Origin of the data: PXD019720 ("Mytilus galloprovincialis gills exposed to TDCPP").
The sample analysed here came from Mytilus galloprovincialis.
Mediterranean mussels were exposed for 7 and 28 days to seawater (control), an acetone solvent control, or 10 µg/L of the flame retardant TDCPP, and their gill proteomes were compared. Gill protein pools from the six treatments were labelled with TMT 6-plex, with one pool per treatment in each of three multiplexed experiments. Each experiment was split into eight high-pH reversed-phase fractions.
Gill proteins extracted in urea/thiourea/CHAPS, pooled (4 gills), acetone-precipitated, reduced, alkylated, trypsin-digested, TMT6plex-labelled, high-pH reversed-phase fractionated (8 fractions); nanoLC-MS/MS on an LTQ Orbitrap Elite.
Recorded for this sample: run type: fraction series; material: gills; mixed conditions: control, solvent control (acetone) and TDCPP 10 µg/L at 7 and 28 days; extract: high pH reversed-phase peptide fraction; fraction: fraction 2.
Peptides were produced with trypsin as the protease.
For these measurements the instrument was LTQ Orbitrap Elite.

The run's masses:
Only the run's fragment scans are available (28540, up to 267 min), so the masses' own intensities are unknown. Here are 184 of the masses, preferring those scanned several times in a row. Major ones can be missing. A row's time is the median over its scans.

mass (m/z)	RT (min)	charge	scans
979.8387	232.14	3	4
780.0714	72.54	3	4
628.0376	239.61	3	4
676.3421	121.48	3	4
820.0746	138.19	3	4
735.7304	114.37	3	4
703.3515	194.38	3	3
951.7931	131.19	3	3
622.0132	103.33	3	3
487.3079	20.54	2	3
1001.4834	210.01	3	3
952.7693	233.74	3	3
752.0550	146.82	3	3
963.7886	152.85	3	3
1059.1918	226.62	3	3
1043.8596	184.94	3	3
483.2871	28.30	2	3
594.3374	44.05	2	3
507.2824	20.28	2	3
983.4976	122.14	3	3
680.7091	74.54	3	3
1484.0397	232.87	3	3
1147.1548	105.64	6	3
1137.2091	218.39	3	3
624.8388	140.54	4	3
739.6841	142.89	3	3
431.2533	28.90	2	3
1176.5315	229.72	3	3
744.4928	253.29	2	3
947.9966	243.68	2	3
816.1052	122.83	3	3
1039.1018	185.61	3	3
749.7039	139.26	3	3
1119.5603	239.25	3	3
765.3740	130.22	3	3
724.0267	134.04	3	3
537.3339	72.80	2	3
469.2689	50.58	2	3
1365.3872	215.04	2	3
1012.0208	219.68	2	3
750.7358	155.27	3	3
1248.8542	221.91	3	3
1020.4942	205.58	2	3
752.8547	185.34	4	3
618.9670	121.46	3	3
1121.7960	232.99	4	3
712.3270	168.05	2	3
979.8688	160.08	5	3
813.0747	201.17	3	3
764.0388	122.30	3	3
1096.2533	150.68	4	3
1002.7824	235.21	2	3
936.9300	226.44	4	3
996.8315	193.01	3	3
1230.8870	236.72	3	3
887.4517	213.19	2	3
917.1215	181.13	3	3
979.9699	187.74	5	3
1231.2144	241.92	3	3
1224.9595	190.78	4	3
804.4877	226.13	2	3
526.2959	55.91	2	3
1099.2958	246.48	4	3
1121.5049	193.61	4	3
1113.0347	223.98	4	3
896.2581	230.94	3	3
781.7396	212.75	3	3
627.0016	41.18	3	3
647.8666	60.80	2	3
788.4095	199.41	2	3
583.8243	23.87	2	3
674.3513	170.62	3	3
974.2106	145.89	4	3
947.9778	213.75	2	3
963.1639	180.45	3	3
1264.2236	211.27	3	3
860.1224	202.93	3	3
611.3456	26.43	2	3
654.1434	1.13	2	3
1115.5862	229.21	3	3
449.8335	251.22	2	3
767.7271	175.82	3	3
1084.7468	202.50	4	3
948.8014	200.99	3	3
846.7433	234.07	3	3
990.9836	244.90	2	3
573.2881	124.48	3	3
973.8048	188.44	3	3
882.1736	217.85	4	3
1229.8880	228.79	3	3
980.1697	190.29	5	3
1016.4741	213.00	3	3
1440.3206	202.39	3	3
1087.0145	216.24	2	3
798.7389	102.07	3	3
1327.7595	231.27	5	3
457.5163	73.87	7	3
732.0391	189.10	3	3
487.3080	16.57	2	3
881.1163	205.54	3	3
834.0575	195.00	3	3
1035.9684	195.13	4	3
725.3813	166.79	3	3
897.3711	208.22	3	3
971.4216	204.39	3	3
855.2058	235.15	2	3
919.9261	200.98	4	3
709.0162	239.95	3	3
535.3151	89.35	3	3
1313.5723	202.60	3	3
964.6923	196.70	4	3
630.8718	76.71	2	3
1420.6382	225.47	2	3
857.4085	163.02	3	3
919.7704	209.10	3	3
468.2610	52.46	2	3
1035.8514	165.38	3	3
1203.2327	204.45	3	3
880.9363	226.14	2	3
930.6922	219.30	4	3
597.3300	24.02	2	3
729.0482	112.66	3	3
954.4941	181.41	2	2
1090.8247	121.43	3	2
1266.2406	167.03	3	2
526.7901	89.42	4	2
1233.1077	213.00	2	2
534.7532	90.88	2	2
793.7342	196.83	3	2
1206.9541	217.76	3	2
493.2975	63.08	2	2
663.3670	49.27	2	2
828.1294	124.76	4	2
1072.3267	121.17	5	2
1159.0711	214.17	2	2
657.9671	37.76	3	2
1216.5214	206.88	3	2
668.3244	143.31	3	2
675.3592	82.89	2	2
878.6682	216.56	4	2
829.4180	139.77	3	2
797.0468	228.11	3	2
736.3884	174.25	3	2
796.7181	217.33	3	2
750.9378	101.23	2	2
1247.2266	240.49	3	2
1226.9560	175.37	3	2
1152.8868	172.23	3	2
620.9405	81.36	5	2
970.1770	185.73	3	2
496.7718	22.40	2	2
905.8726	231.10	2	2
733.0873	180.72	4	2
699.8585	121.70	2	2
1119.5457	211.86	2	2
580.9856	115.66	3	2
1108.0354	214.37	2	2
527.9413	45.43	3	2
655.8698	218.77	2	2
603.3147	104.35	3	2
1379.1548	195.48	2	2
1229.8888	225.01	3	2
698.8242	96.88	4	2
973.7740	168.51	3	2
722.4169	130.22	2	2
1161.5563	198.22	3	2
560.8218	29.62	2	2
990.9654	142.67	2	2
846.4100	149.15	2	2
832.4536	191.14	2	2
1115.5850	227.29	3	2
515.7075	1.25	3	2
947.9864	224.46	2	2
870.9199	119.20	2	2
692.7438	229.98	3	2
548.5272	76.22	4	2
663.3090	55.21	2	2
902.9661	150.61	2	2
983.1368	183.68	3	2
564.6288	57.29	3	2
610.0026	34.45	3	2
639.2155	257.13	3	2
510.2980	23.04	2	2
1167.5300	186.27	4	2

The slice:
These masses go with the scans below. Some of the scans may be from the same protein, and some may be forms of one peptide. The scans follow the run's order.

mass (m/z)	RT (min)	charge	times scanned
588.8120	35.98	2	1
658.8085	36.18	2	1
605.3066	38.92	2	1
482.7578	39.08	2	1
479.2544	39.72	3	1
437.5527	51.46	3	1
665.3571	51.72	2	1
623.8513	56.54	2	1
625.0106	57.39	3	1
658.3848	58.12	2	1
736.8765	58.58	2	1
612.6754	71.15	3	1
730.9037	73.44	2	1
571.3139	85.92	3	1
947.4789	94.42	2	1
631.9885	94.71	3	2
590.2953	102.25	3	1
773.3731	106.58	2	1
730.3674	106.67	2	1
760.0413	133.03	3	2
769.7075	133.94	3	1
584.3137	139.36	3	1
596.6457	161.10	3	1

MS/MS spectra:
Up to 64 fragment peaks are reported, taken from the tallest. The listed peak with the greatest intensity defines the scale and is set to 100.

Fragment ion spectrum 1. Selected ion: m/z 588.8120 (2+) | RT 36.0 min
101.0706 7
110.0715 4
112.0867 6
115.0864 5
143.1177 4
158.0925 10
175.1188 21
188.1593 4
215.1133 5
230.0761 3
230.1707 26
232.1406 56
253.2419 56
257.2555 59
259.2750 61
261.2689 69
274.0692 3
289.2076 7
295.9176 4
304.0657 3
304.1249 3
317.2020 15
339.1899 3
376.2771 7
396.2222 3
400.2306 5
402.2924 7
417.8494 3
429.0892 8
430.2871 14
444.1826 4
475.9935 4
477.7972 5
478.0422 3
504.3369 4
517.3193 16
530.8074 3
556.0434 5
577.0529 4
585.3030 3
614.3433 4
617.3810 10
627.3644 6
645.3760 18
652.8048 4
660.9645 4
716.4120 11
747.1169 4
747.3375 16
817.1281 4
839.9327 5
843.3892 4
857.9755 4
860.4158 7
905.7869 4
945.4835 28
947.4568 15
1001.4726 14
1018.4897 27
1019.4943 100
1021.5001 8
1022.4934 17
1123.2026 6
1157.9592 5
Peak labels:
  175.1188 y1
  232.1406 y2
  747.3375 y7
  860.4158 y8
  317.2020 b1
  430.2871 b2
  517.3193 b3
  645.3760 b4
  716.4120 b5
  945.4835 b7
  158.0925 y1-NH3
  215.1133 y2-NH3
  444.1826 y4-NH3
  843.3892 y8-NH3
  627.3644 b4-H2O
  289.2076 a1
  402.2924 a2
  617.3810 a4
  101.0706 imm(Q)
  112.0867 imm(R-NH3)
  230.1707 whole tag
Hits:
1) (+229.16)-SLSQANDGR: firm, 99%

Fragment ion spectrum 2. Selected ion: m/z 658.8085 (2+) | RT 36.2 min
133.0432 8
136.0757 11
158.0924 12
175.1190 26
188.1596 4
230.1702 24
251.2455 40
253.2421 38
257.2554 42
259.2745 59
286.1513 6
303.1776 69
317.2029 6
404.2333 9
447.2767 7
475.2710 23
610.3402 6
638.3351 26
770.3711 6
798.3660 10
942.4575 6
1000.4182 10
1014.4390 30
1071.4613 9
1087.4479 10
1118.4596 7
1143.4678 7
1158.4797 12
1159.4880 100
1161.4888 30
Peak labels:
  175.1190 y1
  303.1776 y3
  1000.4182 y9
  317.2029 b1
  404.2333 b2
  475.2710 b3
  638.3351 b4
  798.3660 b5
  1014.4390 b7
  1071.4613 b8
  158.0924 y1-NH3
  286.1513 y3-NH3
  447.2767 a3
  610.3402 a4
  770.3711 a5
  133.0432 imm(C(cam))
  136.0757 imm(Y)
  230.1702 whole tag
Hits:
1) (+229.16)-SSAYC(+57.02)TDGAR: firm, 99%

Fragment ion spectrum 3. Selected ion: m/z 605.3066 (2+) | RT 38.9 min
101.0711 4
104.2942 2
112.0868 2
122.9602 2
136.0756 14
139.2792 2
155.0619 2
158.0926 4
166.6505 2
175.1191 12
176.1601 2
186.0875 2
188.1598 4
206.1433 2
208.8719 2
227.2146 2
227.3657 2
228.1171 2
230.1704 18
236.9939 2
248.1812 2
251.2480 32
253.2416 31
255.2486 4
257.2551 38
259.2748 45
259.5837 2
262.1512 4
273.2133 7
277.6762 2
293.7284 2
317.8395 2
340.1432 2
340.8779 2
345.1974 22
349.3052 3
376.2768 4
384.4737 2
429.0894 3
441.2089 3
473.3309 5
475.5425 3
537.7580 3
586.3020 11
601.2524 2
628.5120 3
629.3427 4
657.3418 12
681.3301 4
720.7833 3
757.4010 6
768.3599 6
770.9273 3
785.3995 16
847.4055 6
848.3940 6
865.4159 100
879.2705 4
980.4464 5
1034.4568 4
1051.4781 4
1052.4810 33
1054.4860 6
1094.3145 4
Peak labels:
  175.1191 y1
  262.1512 y2
  681.3301 y6
  768.3599 y7
  865.4159 y8
  345.1974 b1
  586.3020 b4
  657.3418 b5
  785.3995 b6
  158.0926 y1-NH3
  847.4055 y8-H2O
  848.3940 y8-NH3
  629.3427 a5
  757.4010 a6
  441.2089 internal PSGAQ
  101.0711 imm(Q)
  112.0868 imm(R-NH3)
  136.0756 imm(Y)
  230.1704 whole tag
Hits:
1) (+229.16)-DPSGAQYSR: firm, 99%

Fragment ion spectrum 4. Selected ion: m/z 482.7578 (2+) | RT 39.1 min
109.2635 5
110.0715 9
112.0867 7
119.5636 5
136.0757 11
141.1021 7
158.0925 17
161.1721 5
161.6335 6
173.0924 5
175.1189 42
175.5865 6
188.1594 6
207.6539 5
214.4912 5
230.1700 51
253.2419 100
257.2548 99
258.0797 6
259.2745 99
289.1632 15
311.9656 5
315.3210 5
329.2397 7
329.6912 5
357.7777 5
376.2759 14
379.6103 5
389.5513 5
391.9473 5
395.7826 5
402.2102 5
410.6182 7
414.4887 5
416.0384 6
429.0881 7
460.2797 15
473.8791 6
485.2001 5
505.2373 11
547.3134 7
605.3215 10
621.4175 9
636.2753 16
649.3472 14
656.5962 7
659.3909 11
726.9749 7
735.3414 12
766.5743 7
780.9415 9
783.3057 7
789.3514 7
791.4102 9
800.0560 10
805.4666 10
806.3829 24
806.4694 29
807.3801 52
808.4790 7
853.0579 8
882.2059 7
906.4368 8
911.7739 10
Peak labels:
  175.1189 y1
  289.1632 y3
  505.2373 y5
  636.2753 y6
  329.2397 b1
  460.2797 b2
  547.3134 b3
  158.0925 y1-NH3
  112.0867 imm(R-NH3)
  230.1700 whole tag
Hits:
1) (+229.16)-VMSEGGR: good, 90%

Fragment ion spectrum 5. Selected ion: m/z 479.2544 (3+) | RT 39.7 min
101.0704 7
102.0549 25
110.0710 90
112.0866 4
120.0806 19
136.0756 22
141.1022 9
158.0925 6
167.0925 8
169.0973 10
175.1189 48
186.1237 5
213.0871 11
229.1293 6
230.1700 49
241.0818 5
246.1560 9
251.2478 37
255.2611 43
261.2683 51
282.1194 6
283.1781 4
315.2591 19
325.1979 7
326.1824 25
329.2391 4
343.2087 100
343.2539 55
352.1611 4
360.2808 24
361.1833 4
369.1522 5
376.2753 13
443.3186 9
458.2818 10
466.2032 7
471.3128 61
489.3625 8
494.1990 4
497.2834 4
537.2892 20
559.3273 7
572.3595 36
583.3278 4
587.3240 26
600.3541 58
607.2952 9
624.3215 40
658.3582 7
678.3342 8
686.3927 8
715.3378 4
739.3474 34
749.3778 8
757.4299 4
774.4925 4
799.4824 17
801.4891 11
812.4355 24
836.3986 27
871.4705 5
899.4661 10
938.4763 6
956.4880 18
Peak labels:
  175.1189 y1
  246.1560 y2
  343.2087 y3
  537.2892 y5
  624.3215 y6
  739.3474 y7
  836.3986 y8
  343.2539 b1
  471.3128 b2
  600.3541 b3
  812.4355 b5
  899.4661 b6
  956.4880 b7
  158.0925 y1-NH3
  229.1293 y2-NH3
  325.1979 y3-H2O
  326.1824 y3-NH3
  607.2952 y6-NH3
  583.3278 b3-NH3
  938.4763 b7-H2O
  315.2591 a1
  443.3186 a2
  572.3595 a3
  871.4705 a6
  141.1022 internal PA-CO
  169.0973 internal PA
  213.0871 internal PD
  282.1194 internal SGH
  494.1990 internal PDSGH
  101.0704 imm(Q)
  102.0549 imm(E)
  110.0710 imm(H)
  112.0866 imm(R-NH3)
  230.1700 whole tag
Hits:
1) (+229.16)-LQEPDSGHPAR: firm, 99%

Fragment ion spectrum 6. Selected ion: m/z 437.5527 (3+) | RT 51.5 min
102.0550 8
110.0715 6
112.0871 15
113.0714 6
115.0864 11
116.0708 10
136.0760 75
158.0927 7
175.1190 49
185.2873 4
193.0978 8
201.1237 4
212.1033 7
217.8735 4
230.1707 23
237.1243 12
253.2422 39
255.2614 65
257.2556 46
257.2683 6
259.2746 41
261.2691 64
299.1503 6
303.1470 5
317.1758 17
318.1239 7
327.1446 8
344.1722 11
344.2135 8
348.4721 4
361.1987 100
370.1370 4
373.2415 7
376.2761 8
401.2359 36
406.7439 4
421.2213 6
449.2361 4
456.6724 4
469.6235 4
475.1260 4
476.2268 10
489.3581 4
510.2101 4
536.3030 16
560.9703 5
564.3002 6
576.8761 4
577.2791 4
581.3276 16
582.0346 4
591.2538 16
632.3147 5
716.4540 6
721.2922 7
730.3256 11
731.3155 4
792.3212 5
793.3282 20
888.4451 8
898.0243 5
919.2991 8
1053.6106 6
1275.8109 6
Peak labels:
  175.1190 y1
  361.1987 y2
  476.2268 y3
  591.2538 y4
  344.2135 b2
  401.2359 b3
  564.3002 b4
  158.0927 y1-NH3
  344.1722 y2-NH3
  730.3256 y5-NH3
  373.2415 a3
  536.3030 a4
  112.0871 imm(R-NH3)
  136.0760 imm(Y)
  230.1707 whole tag
Hits:
1) (+229.16)-GGGYRDDWR: firm, 98%

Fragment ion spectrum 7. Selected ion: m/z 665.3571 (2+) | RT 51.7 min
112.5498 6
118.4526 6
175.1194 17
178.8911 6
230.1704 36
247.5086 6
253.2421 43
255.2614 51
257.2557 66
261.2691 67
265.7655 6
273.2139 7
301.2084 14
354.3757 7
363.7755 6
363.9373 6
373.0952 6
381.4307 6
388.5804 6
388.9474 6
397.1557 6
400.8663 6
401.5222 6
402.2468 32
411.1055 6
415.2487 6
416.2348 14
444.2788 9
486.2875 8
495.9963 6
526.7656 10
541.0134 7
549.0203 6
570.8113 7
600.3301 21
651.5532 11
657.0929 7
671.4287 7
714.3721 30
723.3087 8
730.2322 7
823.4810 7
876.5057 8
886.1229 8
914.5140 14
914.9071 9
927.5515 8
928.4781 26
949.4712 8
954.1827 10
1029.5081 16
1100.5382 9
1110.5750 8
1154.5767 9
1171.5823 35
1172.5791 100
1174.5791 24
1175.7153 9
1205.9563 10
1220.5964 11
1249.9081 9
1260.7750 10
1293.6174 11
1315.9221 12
Peak labels:
  175.1194 y1
  402.2468 y3
  1029.5081 y9
  301.2084 b1
  415.2487 b2
  486.2875 b3
  600.3301 b4
  714.3721 b5
  928.4781 b7
  273.2139 a1
  230.1704 whole tag
Hits:
1) (+229.16)-ANANNVDLNR: firm, 99%

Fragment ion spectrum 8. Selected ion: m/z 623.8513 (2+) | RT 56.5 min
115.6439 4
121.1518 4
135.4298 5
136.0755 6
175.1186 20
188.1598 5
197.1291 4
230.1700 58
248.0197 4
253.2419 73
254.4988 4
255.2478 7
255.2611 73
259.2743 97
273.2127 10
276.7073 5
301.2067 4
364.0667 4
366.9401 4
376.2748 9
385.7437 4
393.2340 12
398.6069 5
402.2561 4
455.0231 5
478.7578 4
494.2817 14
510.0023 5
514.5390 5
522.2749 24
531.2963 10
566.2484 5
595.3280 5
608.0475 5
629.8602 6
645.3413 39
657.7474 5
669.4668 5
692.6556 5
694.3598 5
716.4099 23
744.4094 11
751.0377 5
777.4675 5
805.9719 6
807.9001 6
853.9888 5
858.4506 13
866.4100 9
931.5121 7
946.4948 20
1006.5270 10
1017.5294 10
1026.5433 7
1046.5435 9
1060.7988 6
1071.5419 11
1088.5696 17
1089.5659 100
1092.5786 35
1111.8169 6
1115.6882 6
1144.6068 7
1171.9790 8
Peak labels:
  175.1186 y1
  716.4099 y6
  946.4948 y8
  301.2067 b1
  402.2561 b2
  531.2963 b3
  645.3413 b4
  744.4094 b5
  858.4506 b6
  273.2127 a1
  230.1700 whole tag
Hits:
1) (+229.16)-ATENVNTLR: firm, 99%

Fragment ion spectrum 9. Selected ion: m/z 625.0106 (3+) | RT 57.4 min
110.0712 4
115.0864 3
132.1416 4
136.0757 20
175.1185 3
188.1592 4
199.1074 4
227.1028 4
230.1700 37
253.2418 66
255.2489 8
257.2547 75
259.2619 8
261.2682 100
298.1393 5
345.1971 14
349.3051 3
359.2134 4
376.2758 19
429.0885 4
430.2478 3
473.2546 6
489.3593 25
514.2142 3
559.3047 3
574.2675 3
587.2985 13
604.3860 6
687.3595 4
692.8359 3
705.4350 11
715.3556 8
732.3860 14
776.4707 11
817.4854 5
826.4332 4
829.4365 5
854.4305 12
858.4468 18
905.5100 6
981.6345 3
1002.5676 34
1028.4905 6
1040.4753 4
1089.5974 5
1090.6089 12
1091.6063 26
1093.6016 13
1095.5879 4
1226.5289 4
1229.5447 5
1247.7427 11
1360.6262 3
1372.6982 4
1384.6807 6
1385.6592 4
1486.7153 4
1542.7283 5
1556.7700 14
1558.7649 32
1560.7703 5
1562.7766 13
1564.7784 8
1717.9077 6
Peak labels:
  376.2758 y1
  489.3593 y2
  604.3860 y3
  705.4350 y4
  776.4707 y5
  905.5100 y6
  1002.5676 y7
  345.1971 b1
  473.2546 b2
  587.2985 b3
  715.3556 b4
  692.8359 b10++
  854.4305 b5-NH3
  559.3047 a3
  687.3595 a4
  298.1393 internal PEA
  514.2142 internal PEATD
  230.1700 whole tag
Hits:
1) (+229.16)-DQNQRPEATDIK(+229.16): firm, 99%

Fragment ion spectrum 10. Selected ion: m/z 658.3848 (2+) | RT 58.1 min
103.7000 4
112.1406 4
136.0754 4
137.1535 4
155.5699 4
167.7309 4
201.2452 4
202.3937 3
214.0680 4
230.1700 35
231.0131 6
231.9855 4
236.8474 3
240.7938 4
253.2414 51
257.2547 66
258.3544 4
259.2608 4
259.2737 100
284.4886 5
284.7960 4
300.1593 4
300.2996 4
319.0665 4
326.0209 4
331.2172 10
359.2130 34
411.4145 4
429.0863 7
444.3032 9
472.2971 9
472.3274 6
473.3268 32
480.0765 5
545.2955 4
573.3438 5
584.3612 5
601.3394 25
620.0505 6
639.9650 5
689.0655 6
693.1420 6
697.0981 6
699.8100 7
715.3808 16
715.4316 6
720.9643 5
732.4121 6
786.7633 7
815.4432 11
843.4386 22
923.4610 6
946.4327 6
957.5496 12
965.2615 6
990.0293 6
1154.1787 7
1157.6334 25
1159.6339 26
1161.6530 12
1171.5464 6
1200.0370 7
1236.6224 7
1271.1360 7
Peak labels:
  473.3268 y2
  715.4316 y4
  957.5496 y6
  359.2130 b1
  472.2971 b2
  601.3394 b3
  715.3808 b4
  843.4386 b5
  584.3612 y3-NH3
  923.4610 b6-NH3
  331.2172 a1
  444.3032 a2
  573.3438 a3
  815.4432 a5
  230.1700 whole tag
Hits:
1) (+229.16)-EIENQPK(+229.16): good, 85%

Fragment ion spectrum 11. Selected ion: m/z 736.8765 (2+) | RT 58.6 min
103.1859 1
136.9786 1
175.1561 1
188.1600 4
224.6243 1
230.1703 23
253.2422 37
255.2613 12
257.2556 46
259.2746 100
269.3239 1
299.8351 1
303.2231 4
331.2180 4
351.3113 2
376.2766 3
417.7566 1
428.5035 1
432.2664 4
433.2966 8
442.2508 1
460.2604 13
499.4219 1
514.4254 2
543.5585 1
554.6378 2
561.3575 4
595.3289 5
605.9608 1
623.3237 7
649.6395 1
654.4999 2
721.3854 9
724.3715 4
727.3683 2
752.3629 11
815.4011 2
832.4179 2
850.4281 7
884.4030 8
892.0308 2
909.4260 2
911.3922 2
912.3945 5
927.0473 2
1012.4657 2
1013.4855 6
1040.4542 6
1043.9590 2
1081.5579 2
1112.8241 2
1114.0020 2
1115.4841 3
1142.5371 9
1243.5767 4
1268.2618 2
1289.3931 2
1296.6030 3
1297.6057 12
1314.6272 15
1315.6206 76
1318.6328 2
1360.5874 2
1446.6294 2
Peak labels:
  376.2766 y1
  433.2966 y2
  561.3575 y3
  721.3854 y4
  850.4281 y5
  1013.4855 y6
  1142.5371 y7
  331.2180 b1
  460.2604 b2
  623.3237 b3
  752.3629 b4
  912.3945 b5
  1040.4542 b6
  832.4179 y5-H2O
  442.2508 b2-H2O
  303.2231 a1
  432.2664 a2
  595.3289 a3
  724.3715 a4
  884.4030 a5
  1012.4657 a6
  230.1703 whole tag
Hits:
1) (+229.16)-TEYEC(+57.02)QGK(+229.16): firm, 99%

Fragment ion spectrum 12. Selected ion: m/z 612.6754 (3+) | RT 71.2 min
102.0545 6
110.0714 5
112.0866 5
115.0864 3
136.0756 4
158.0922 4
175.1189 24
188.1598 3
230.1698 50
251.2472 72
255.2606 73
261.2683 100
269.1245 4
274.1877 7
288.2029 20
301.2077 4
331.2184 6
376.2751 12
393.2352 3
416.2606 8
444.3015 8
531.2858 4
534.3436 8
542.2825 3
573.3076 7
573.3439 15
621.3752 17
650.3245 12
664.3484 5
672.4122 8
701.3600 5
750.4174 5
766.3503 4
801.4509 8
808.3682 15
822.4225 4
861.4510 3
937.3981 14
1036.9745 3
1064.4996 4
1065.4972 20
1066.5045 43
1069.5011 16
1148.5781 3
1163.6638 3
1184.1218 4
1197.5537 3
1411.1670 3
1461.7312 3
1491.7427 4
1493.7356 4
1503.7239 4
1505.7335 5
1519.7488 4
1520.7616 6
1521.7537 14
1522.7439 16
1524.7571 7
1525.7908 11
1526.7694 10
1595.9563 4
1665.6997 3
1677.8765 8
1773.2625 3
Peak labels:
  376.2751 y1
  534.3436 y3
  621.3752 y4
  750.4174 y5
  331.2184 b1
  444.3015 b2
  573.3439 b3
  672.4122 b4
  801.4509 b5
  861.4510 y6-H2O
  102.0545 imm(E)
  112.0866 imm(R-NH3)
  230.1698 whole tag
Hits:
1) (+229.16)-TLEVEREESSAK(+229.16): good, 90%

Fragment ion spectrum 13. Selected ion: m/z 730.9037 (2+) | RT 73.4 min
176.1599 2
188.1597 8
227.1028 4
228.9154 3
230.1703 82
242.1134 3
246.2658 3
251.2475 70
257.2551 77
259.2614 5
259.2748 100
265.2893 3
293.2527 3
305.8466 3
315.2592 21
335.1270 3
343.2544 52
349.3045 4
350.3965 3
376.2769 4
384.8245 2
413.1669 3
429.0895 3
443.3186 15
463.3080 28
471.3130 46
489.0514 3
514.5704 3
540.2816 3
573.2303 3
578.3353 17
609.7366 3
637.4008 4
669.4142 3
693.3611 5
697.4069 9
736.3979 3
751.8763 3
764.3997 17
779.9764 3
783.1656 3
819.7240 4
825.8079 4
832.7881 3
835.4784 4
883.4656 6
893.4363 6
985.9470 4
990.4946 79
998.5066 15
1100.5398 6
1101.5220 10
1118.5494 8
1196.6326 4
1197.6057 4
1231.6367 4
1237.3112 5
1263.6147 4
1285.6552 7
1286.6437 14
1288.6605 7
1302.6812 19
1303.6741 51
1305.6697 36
Peak labels:
  463.3080 y2
  578.3353 y3
  693.3611 y4
  764.3997 y5
  893.4363 y6
  990.4946 y7
  1118.5494 y8
  343.2544 b1
  471.3130 b2
  697.4069 b4
  883.4656 b6
  998.5066 b7
  1100.5398 y8-H2O
  1101.5220 y8-NH3
  315.2592 a1
  443.3186 a2
  669.4142 a4
  413.1669 internal PEAD
  230.1703 whole tag
Hits:
1) (+229.16)-LQPEADDK(+229.16)S: firm, 99%

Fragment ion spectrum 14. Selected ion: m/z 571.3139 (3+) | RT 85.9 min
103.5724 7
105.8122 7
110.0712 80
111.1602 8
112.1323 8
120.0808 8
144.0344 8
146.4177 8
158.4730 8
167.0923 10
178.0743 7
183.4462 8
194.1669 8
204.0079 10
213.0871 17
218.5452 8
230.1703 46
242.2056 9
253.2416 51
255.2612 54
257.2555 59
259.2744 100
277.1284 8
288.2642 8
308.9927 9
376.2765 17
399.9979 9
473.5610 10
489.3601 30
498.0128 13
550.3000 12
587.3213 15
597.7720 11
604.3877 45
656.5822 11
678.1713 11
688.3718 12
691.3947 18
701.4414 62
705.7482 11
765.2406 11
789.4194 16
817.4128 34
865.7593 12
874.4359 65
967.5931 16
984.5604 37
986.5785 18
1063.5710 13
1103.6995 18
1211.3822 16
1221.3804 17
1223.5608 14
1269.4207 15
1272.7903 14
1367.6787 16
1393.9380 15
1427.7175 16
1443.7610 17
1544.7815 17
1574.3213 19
Peak labels:
  376.2765 y1
  489.3601 y2
  604.3877 y3
  701.4414 y4
  587.3213 b3
  688.3718 b4
  817.4128 b5
  874.4359 b6
  789.4194 a5
  110.0712 imm(H)
  230.1703 whole tag
Hits:
1) (+229.16)-LEDTEGHPDLK(+229.16): firm, 99%

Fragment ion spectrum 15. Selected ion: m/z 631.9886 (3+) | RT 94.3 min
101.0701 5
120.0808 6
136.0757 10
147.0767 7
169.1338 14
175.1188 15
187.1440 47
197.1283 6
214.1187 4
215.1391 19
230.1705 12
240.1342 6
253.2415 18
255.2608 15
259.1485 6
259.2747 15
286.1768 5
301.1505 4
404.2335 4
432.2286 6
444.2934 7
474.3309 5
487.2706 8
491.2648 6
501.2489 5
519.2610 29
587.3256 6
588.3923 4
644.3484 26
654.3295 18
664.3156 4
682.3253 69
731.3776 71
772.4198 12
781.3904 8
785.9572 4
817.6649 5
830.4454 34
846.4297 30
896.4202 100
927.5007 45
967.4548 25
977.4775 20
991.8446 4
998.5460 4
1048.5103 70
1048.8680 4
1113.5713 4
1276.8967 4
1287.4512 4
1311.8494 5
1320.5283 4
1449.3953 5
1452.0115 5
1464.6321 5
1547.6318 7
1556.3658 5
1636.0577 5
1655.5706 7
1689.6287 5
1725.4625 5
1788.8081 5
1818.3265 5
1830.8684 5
Peak labels:
  175.1188 y1
  587.3256 y6
  644.3484 y7
  731.3776 y8
  830.4454 y9
  927.5007 y10
  998.5460 y11
  1113.5713 y12
  432.2286 b2
  519.2610 b3
  682.3253 b4
  781.3904 b5
  896.4202 b6
  967.4548 b7
  501.2489 b3-H2O
  664.3156 b4-H2O
  404.2335 a2
  491.2648 a3
  654.3295 a4
  169.1338 internal PV-CO
  197.1283 internal PV
  214.1187 internal VN
  301.1505 internal VSGG
  136.0757 imm(Y)
  230.1705 whole tag
Hits:
1) (+229.16)-DSSYVDAPVSGGVNAAR: firm, 99%

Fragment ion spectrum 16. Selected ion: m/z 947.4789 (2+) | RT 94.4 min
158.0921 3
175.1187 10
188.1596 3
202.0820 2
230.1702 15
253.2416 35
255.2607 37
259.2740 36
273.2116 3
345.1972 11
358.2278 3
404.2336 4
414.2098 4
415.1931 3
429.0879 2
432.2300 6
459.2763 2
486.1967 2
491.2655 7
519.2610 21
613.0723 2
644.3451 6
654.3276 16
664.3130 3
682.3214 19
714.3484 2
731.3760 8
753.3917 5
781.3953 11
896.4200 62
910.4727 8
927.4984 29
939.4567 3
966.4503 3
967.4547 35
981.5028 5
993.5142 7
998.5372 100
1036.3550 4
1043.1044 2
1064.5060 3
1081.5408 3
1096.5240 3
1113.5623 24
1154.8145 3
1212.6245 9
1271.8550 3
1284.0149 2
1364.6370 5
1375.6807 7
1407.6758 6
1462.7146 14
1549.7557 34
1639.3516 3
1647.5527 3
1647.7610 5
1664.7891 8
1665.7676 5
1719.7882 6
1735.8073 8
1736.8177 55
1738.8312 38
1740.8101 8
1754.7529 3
The same neutral mass as scan 15, at another charge and at about the same time. The peaks in common include that scan's b6, b7, y1, y7, y8, y10, y11 and y12.
Peak labels:
  175.1187 y1
  644.3451 y7
  731.3760 y8
  927.4984 y10
  998.5372 y11
  1113.5623 y12
  1212.6245 y13
  1375.6807 y14
  1462.7146 y15
  1549.7557 y16
  345.1972 b1
  432.2300 b2
  519.2610 b3
  682.3214 b4
  781.3953 b5
  896.4200 b6
  967.4547 b7
  1064.5060 b8
  1364.6370 b12
  158.0921 y1-NH3
  414.2098 y4-NH3
  714.3484 y8-NH3
  910.4727 y10-NH3
  981.5028 y11-NH3
  1096.5240 y12-NH3
  664.3130 b4-H2O
  404.2336 a2
  491.2655 a3
  654.3276 a4
  753.3917 a5
  939.4567 a7
  202.0820 internal SGG
  230.1702 whole tag
Hits:
1) (+229.16)-DSSYVDAPVSGGVNAAR: firm, 99%

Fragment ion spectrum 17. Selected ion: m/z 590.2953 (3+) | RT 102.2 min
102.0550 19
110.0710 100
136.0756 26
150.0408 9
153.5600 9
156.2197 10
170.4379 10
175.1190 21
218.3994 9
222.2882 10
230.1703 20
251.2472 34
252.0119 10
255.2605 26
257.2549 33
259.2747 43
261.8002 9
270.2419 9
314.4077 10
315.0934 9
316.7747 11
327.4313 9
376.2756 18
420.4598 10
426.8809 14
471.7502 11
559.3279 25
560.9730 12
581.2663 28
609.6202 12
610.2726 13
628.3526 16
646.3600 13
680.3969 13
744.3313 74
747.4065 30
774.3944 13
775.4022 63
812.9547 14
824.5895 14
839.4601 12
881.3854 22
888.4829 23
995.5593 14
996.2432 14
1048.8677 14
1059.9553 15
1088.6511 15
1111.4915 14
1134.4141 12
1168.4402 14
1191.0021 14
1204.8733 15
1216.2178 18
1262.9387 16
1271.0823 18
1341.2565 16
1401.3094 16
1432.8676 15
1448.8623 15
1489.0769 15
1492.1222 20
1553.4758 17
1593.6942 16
Peak labels:
  175.1190 y1
  581.2663 y4
  744.3313 y5
  881.3854 y6
  559.3279 b3
  646.3600 b4
  775.4022 b5
  888.4829 b6
  628.3526 b4-H2O
  747.4065 a5
  102.0550 imm(E)
  110.0710 imm(H)
  136.0756 imm(Y)
  230.1703 whole tag
Hits:
1) (+229.16)-DITSEIHYENYR: firm, 99%

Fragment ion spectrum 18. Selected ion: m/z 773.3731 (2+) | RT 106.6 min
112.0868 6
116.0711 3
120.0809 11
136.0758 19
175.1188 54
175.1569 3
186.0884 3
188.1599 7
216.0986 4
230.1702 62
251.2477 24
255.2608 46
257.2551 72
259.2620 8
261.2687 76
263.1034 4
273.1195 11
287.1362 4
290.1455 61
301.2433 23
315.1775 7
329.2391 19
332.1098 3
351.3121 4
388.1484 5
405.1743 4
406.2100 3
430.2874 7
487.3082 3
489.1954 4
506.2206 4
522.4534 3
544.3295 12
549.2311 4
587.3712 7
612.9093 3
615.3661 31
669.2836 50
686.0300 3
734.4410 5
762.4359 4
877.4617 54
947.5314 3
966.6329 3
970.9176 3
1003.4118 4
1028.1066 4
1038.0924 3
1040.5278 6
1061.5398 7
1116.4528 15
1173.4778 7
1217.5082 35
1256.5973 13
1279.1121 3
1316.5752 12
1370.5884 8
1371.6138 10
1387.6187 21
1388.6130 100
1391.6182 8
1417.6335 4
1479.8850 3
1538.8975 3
Peak labels:
  175.1188 y1
  290.1455 y2
  405.1743 y3
  506.2206 y4
  669.2836 y5
  1116.4528 y10
  1217.5082 y11
  329.2391 b1
  430.2874 b2
  487.3082 b3
  544.3295 b4
  615.3661 b5
  762.4359 b6
  877.4617 b7
  1040.5278 b8
  1256.5973 b10
  273.1195 y2-NH3
  388.1484 y3-NH3
  489.1954 y4-NH3
  301.2433 a1
  587.3712 a5
  734.4410 a6
  186.0884 internal GGA
  216.0986 internal TGG
  263.1034 internal FD
  287.1362 internal TGGA
  332.1098 internal TDD
  112.0868 imm(R-NH3)
  120.0809 imm(F)
  136.0758 imm(Y)
  230.1702 whole tag
Hits:
1) (+229.16)-VTGGAFDYTDDR: firm, 99%

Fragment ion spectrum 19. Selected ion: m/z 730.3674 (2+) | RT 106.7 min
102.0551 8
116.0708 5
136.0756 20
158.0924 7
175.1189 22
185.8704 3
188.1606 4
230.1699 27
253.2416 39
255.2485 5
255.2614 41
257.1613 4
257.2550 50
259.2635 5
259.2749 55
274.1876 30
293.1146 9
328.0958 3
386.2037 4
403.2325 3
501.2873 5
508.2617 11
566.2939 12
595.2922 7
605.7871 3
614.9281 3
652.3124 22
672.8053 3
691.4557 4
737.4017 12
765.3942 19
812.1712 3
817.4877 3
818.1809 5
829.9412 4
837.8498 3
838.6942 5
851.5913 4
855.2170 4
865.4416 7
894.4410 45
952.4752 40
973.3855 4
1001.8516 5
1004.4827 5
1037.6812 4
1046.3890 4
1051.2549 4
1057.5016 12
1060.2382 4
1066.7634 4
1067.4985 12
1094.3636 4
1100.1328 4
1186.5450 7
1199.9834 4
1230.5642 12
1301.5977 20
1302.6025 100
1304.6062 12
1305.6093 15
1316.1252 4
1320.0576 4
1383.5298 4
Peak labels:
  175.1189 y1
  274.1876 y2
  403.2325 y3
  566.2939 y4
  865.4416 y7
  952.4752 y8
  1067.4985 y9
  508.2617 b2
  595.2922 b3
  652.3124 b4
  765.3942 b5
  894.4410 b6
  1057.5016 b7
  1186.5450 b8
  158.0924 y1-NH3
  257.1613 y2-NH3
  386.2037 y3-NH3
  737.4017 a5
  102.0551 imm(E)
  136.0756 imm(Y)
  230.1699 whole tag
Hits:
1) (+229.16)-YDSGLEYEVR: firm, 99%

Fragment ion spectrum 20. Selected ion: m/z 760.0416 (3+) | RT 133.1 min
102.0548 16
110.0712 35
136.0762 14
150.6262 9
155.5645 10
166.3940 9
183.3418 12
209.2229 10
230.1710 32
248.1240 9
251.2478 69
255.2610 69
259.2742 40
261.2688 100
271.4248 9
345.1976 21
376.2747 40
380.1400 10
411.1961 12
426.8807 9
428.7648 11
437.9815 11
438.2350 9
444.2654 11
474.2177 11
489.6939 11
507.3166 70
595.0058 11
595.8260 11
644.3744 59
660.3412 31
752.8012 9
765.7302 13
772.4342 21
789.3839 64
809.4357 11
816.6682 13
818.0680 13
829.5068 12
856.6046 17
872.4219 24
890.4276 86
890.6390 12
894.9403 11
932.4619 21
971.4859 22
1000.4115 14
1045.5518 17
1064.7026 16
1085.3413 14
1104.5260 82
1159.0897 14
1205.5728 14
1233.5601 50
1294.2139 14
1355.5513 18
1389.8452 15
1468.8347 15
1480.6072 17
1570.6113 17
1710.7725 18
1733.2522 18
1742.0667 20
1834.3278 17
Peak labels:
  376.2747 y1
  507.3166 y2
  644.3744 y3
  772.4342 y4
  932.4619 y5
  1045.5518 y6
  345.1976 b1
  444.2654 b2
  660.3412 b4
  789.3839 b5
  890.4276 b6
  1104.5260 b8
  1233.5601 b9
  872.4219 b6-H2O
  971.4859 b7-H2O
  1205.5728 a9
  102.0548 imm(E)
  110.0712 imm(H)
  230.1710 whole tag
Hits:
1) (+229.16)-DVSEETVDELC(+57.02)QHMK(+229.16): firm, 99%

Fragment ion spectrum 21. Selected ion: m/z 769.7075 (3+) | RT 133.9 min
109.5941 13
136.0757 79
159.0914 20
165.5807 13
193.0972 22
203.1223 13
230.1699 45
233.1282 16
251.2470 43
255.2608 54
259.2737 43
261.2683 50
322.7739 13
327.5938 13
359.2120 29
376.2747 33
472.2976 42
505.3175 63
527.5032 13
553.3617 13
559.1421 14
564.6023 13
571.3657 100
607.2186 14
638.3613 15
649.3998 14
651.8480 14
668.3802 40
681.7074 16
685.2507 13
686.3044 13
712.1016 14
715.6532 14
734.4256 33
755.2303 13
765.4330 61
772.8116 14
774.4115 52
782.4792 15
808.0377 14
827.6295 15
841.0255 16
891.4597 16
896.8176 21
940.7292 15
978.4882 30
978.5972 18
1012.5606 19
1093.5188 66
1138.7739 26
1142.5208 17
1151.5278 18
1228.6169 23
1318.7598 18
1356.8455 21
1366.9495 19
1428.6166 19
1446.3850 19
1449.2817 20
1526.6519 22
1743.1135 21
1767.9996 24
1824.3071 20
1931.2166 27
Peak labels:
  376.2747 y1
  505.3175 y2
  668.3802 y3
  765.4330 y4
  359.2120 b1
  472.2976 b2
  571.3657 b3
  734.4256 b4
  978.4882 b6
  1093.5188 b7
  1428.6166 b10
  136.0757 imm(Y)
  230.1699 whole tag
Hits:
1) (+229.16)-EIVYEDDYGDNPYEK(+229.16): firm, 99%

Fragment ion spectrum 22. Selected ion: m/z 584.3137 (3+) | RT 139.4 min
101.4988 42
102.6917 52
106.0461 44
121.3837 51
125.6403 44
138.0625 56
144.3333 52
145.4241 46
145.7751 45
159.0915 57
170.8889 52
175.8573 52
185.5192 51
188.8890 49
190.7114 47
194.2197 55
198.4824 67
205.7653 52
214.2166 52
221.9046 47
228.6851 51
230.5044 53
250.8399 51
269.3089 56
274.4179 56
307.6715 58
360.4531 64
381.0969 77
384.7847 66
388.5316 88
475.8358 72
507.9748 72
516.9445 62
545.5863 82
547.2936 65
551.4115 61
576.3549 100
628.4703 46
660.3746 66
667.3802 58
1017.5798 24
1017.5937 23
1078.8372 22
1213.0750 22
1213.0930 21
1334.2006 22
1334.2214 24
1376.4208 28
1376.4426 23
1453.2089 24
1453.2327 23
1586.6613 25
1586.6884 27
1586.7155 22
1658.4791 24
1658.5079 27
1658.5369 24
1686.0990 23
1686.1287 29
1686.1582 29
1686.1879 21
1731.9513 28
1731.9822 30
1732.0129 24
Peak labels:
  576.3549 y3
  547.2936 b3
  660.3746 b4
  159.0915 imm(W)
Hits:
1) (+229.16)-TTDLAEEWAEK(+229.16): good, 90%

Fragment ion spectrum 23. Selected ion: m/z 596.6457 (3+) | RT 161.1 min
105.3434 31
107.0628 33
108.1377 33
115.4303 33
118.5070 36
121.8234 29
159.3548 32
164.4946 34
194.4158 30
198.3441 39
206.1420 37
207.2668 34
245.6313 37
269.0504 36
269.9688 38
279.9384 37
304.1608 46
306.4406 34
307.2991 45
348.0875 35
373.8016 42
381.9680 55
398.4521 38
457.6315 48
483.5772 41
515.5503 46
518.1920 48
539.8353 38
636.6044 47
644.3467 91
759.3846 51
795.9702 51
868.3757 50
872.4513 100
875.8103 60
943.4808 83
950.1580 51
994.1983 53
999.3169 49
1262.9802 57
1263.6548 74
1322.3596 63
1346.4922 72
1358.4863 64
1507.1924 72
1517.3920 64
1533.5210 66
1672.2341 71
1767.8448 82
Peak labels:
  304.1608 y2
  644.3467 b4
  872.4513 b6
  943.4808 b7
Hits:
1) (+229.16)-ETPSLDALLEADER: good, 90%

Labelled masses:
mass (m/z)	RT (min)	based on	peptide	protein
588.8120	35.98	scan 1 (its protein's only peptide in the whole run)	(+229.16)-SLSQANDGR	Myosin III (A0A8B6BZR5) (rests on one peptide)
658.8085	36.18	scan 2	(+229.16)-SSAYC(+57.02)TDGAR	2-oxoglutarate dehydrogenase, mitochondrial (A0A8B6D0A9)
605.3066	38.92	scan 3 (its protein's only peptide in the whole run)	(+229.16)-DPSGAQYSR	Uncharacterized protein (A0A8B6F8D6) (rests on one peptide)
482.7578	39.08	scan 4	(+229.16)-VMSEGGR	Polyadenylate-binding protein (A0A8B6FFL0)
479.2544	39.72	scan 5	(+229.16)-LQEPDSGHPAR	Advillin (A0A8B6C281)
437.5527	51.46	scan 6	(+229.16)-GGGYRDDWR	Splicing factor, arginine/serine-rich 3 (A0A8B6HGF0)
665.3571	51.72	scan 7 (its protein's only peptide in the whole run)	(+229.16)-ANANNVDLNR	Carboxypeptidase E (A0A8B6EQP5) (rests on one peptide)
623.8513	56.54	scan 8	(+229.16)-ATENVNTLR	Cilia- and flagella-associated protein 157 (A0A8B6DUC5)
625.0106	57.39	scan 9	(+229.16)-DQNQRPEATDIK(+229.16)	Receptor-interacting serine/threonine-protein kinase 5 (A0A8B6D3Z5)
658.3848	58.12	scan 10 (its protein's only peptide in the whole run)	(+229.16)-EIENQPK(+229.16)	Cullin-associated NEDD8-dissociated protein 1 (A0A8B6GZC3) (rests on one peptide)
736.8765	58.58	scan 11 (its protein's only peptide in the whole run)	(+229.16)-TEYEC(+57.02)QGK(+229.16)	Galectin (A0A8B6BXH8) (rests on one peptide)
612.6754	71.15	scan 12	(+229.16)-TLEVEREESSAK(+229.16)	Cilia- and flagella-associated protein 157 (A0A8B6DUC5)
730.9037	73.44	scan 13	(+229.16)-LQPEADDK(+229.16)S	Uncharacterized protein (A0A8B6D786)
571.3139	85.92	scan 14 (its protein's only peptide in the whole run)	(+229.16)-LEDTEGHPDLK(+229.16)	Deleted in malignant brain tumors 1 protein (A0A8B6DIX0) (rests on one peptide)
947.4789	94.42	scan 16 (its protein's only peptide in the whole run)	(+229.16)-DSSYVDAPVSGGVNAAR	3-hydroxyisobutyrate dehydrogenase (A0A8B6EHW7) (rests on one peptide)
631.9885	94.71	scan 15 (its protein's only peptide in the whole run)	(+229.16)-DSSYVDAPVSGGVNAAR	3-hydroxyisobutyrate dehydrogenase (A0A8B6EHW7) (rests on one peptide)
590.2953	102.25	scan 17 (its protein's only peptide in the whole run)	(+229.16)-DITSEIHYENYR	Septin (A0A8B6ET38) (rests on one peptide)
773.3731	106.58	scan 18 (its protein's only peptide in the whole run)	(+229.16)-VTGGAFDYTDDR	Uncharacterized protein (A0A8B6DMI2) (rests on one peptide)
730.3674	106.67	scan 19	(+229.16)-YDSGLEYEVR	Transgelin (A0A8B6E9J1)
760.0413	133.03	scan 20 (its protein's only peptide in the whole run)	(+229.16)-DVSEETVDELC(+57.02)QHMK(+229.16)	Uncharacterized protein (A0A8B6FBQ4) (rests on one peptide)
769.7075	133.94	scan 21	(+229.16)-EIVYEDDYGDNPYEK(+229.16)	Receptor-interacting serine/threonine-protein kinase 5 (A0A8B6D3Z5)
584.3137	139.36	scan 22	(+229.16)-TTDLAEEWAEK(+229.16)	Transgelin (A0A8B6E9J1)
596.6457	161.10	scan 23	(+229.16)-ETPSLDALLEADER	Uncharacterized protein (A0A8B6D786)

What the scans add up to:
- Scans 8 and 12: 2 peptides of Cilia- and flagella-associated protein 157 (MGAL_10B019205, A0A8B6DUC5). These scans cover residues 102-113 and 121-129 of its 565 residues.
- Scans 9 and 21: 2 peptides of Receptor-interacting serine/threonine-protein kinase 5 (MGAL_10B022199, A0A8B6D3Z5). These scans cover residues 202-216 and 945-956 of its 965 residues.
- Scans 13 and 23: 2 peptides of Uncharacterized protein (MGAL_10B077959, A0A8B6D786). These scans cover residues 53-66 and 160-168 of its 169 residues.
- Scans 19 and 22: 2 peptides of Transgelin (MGAL_10B011673, A0A8B6E9J1). These scans cover residues 22-31 and 583-593 of its 614 residues.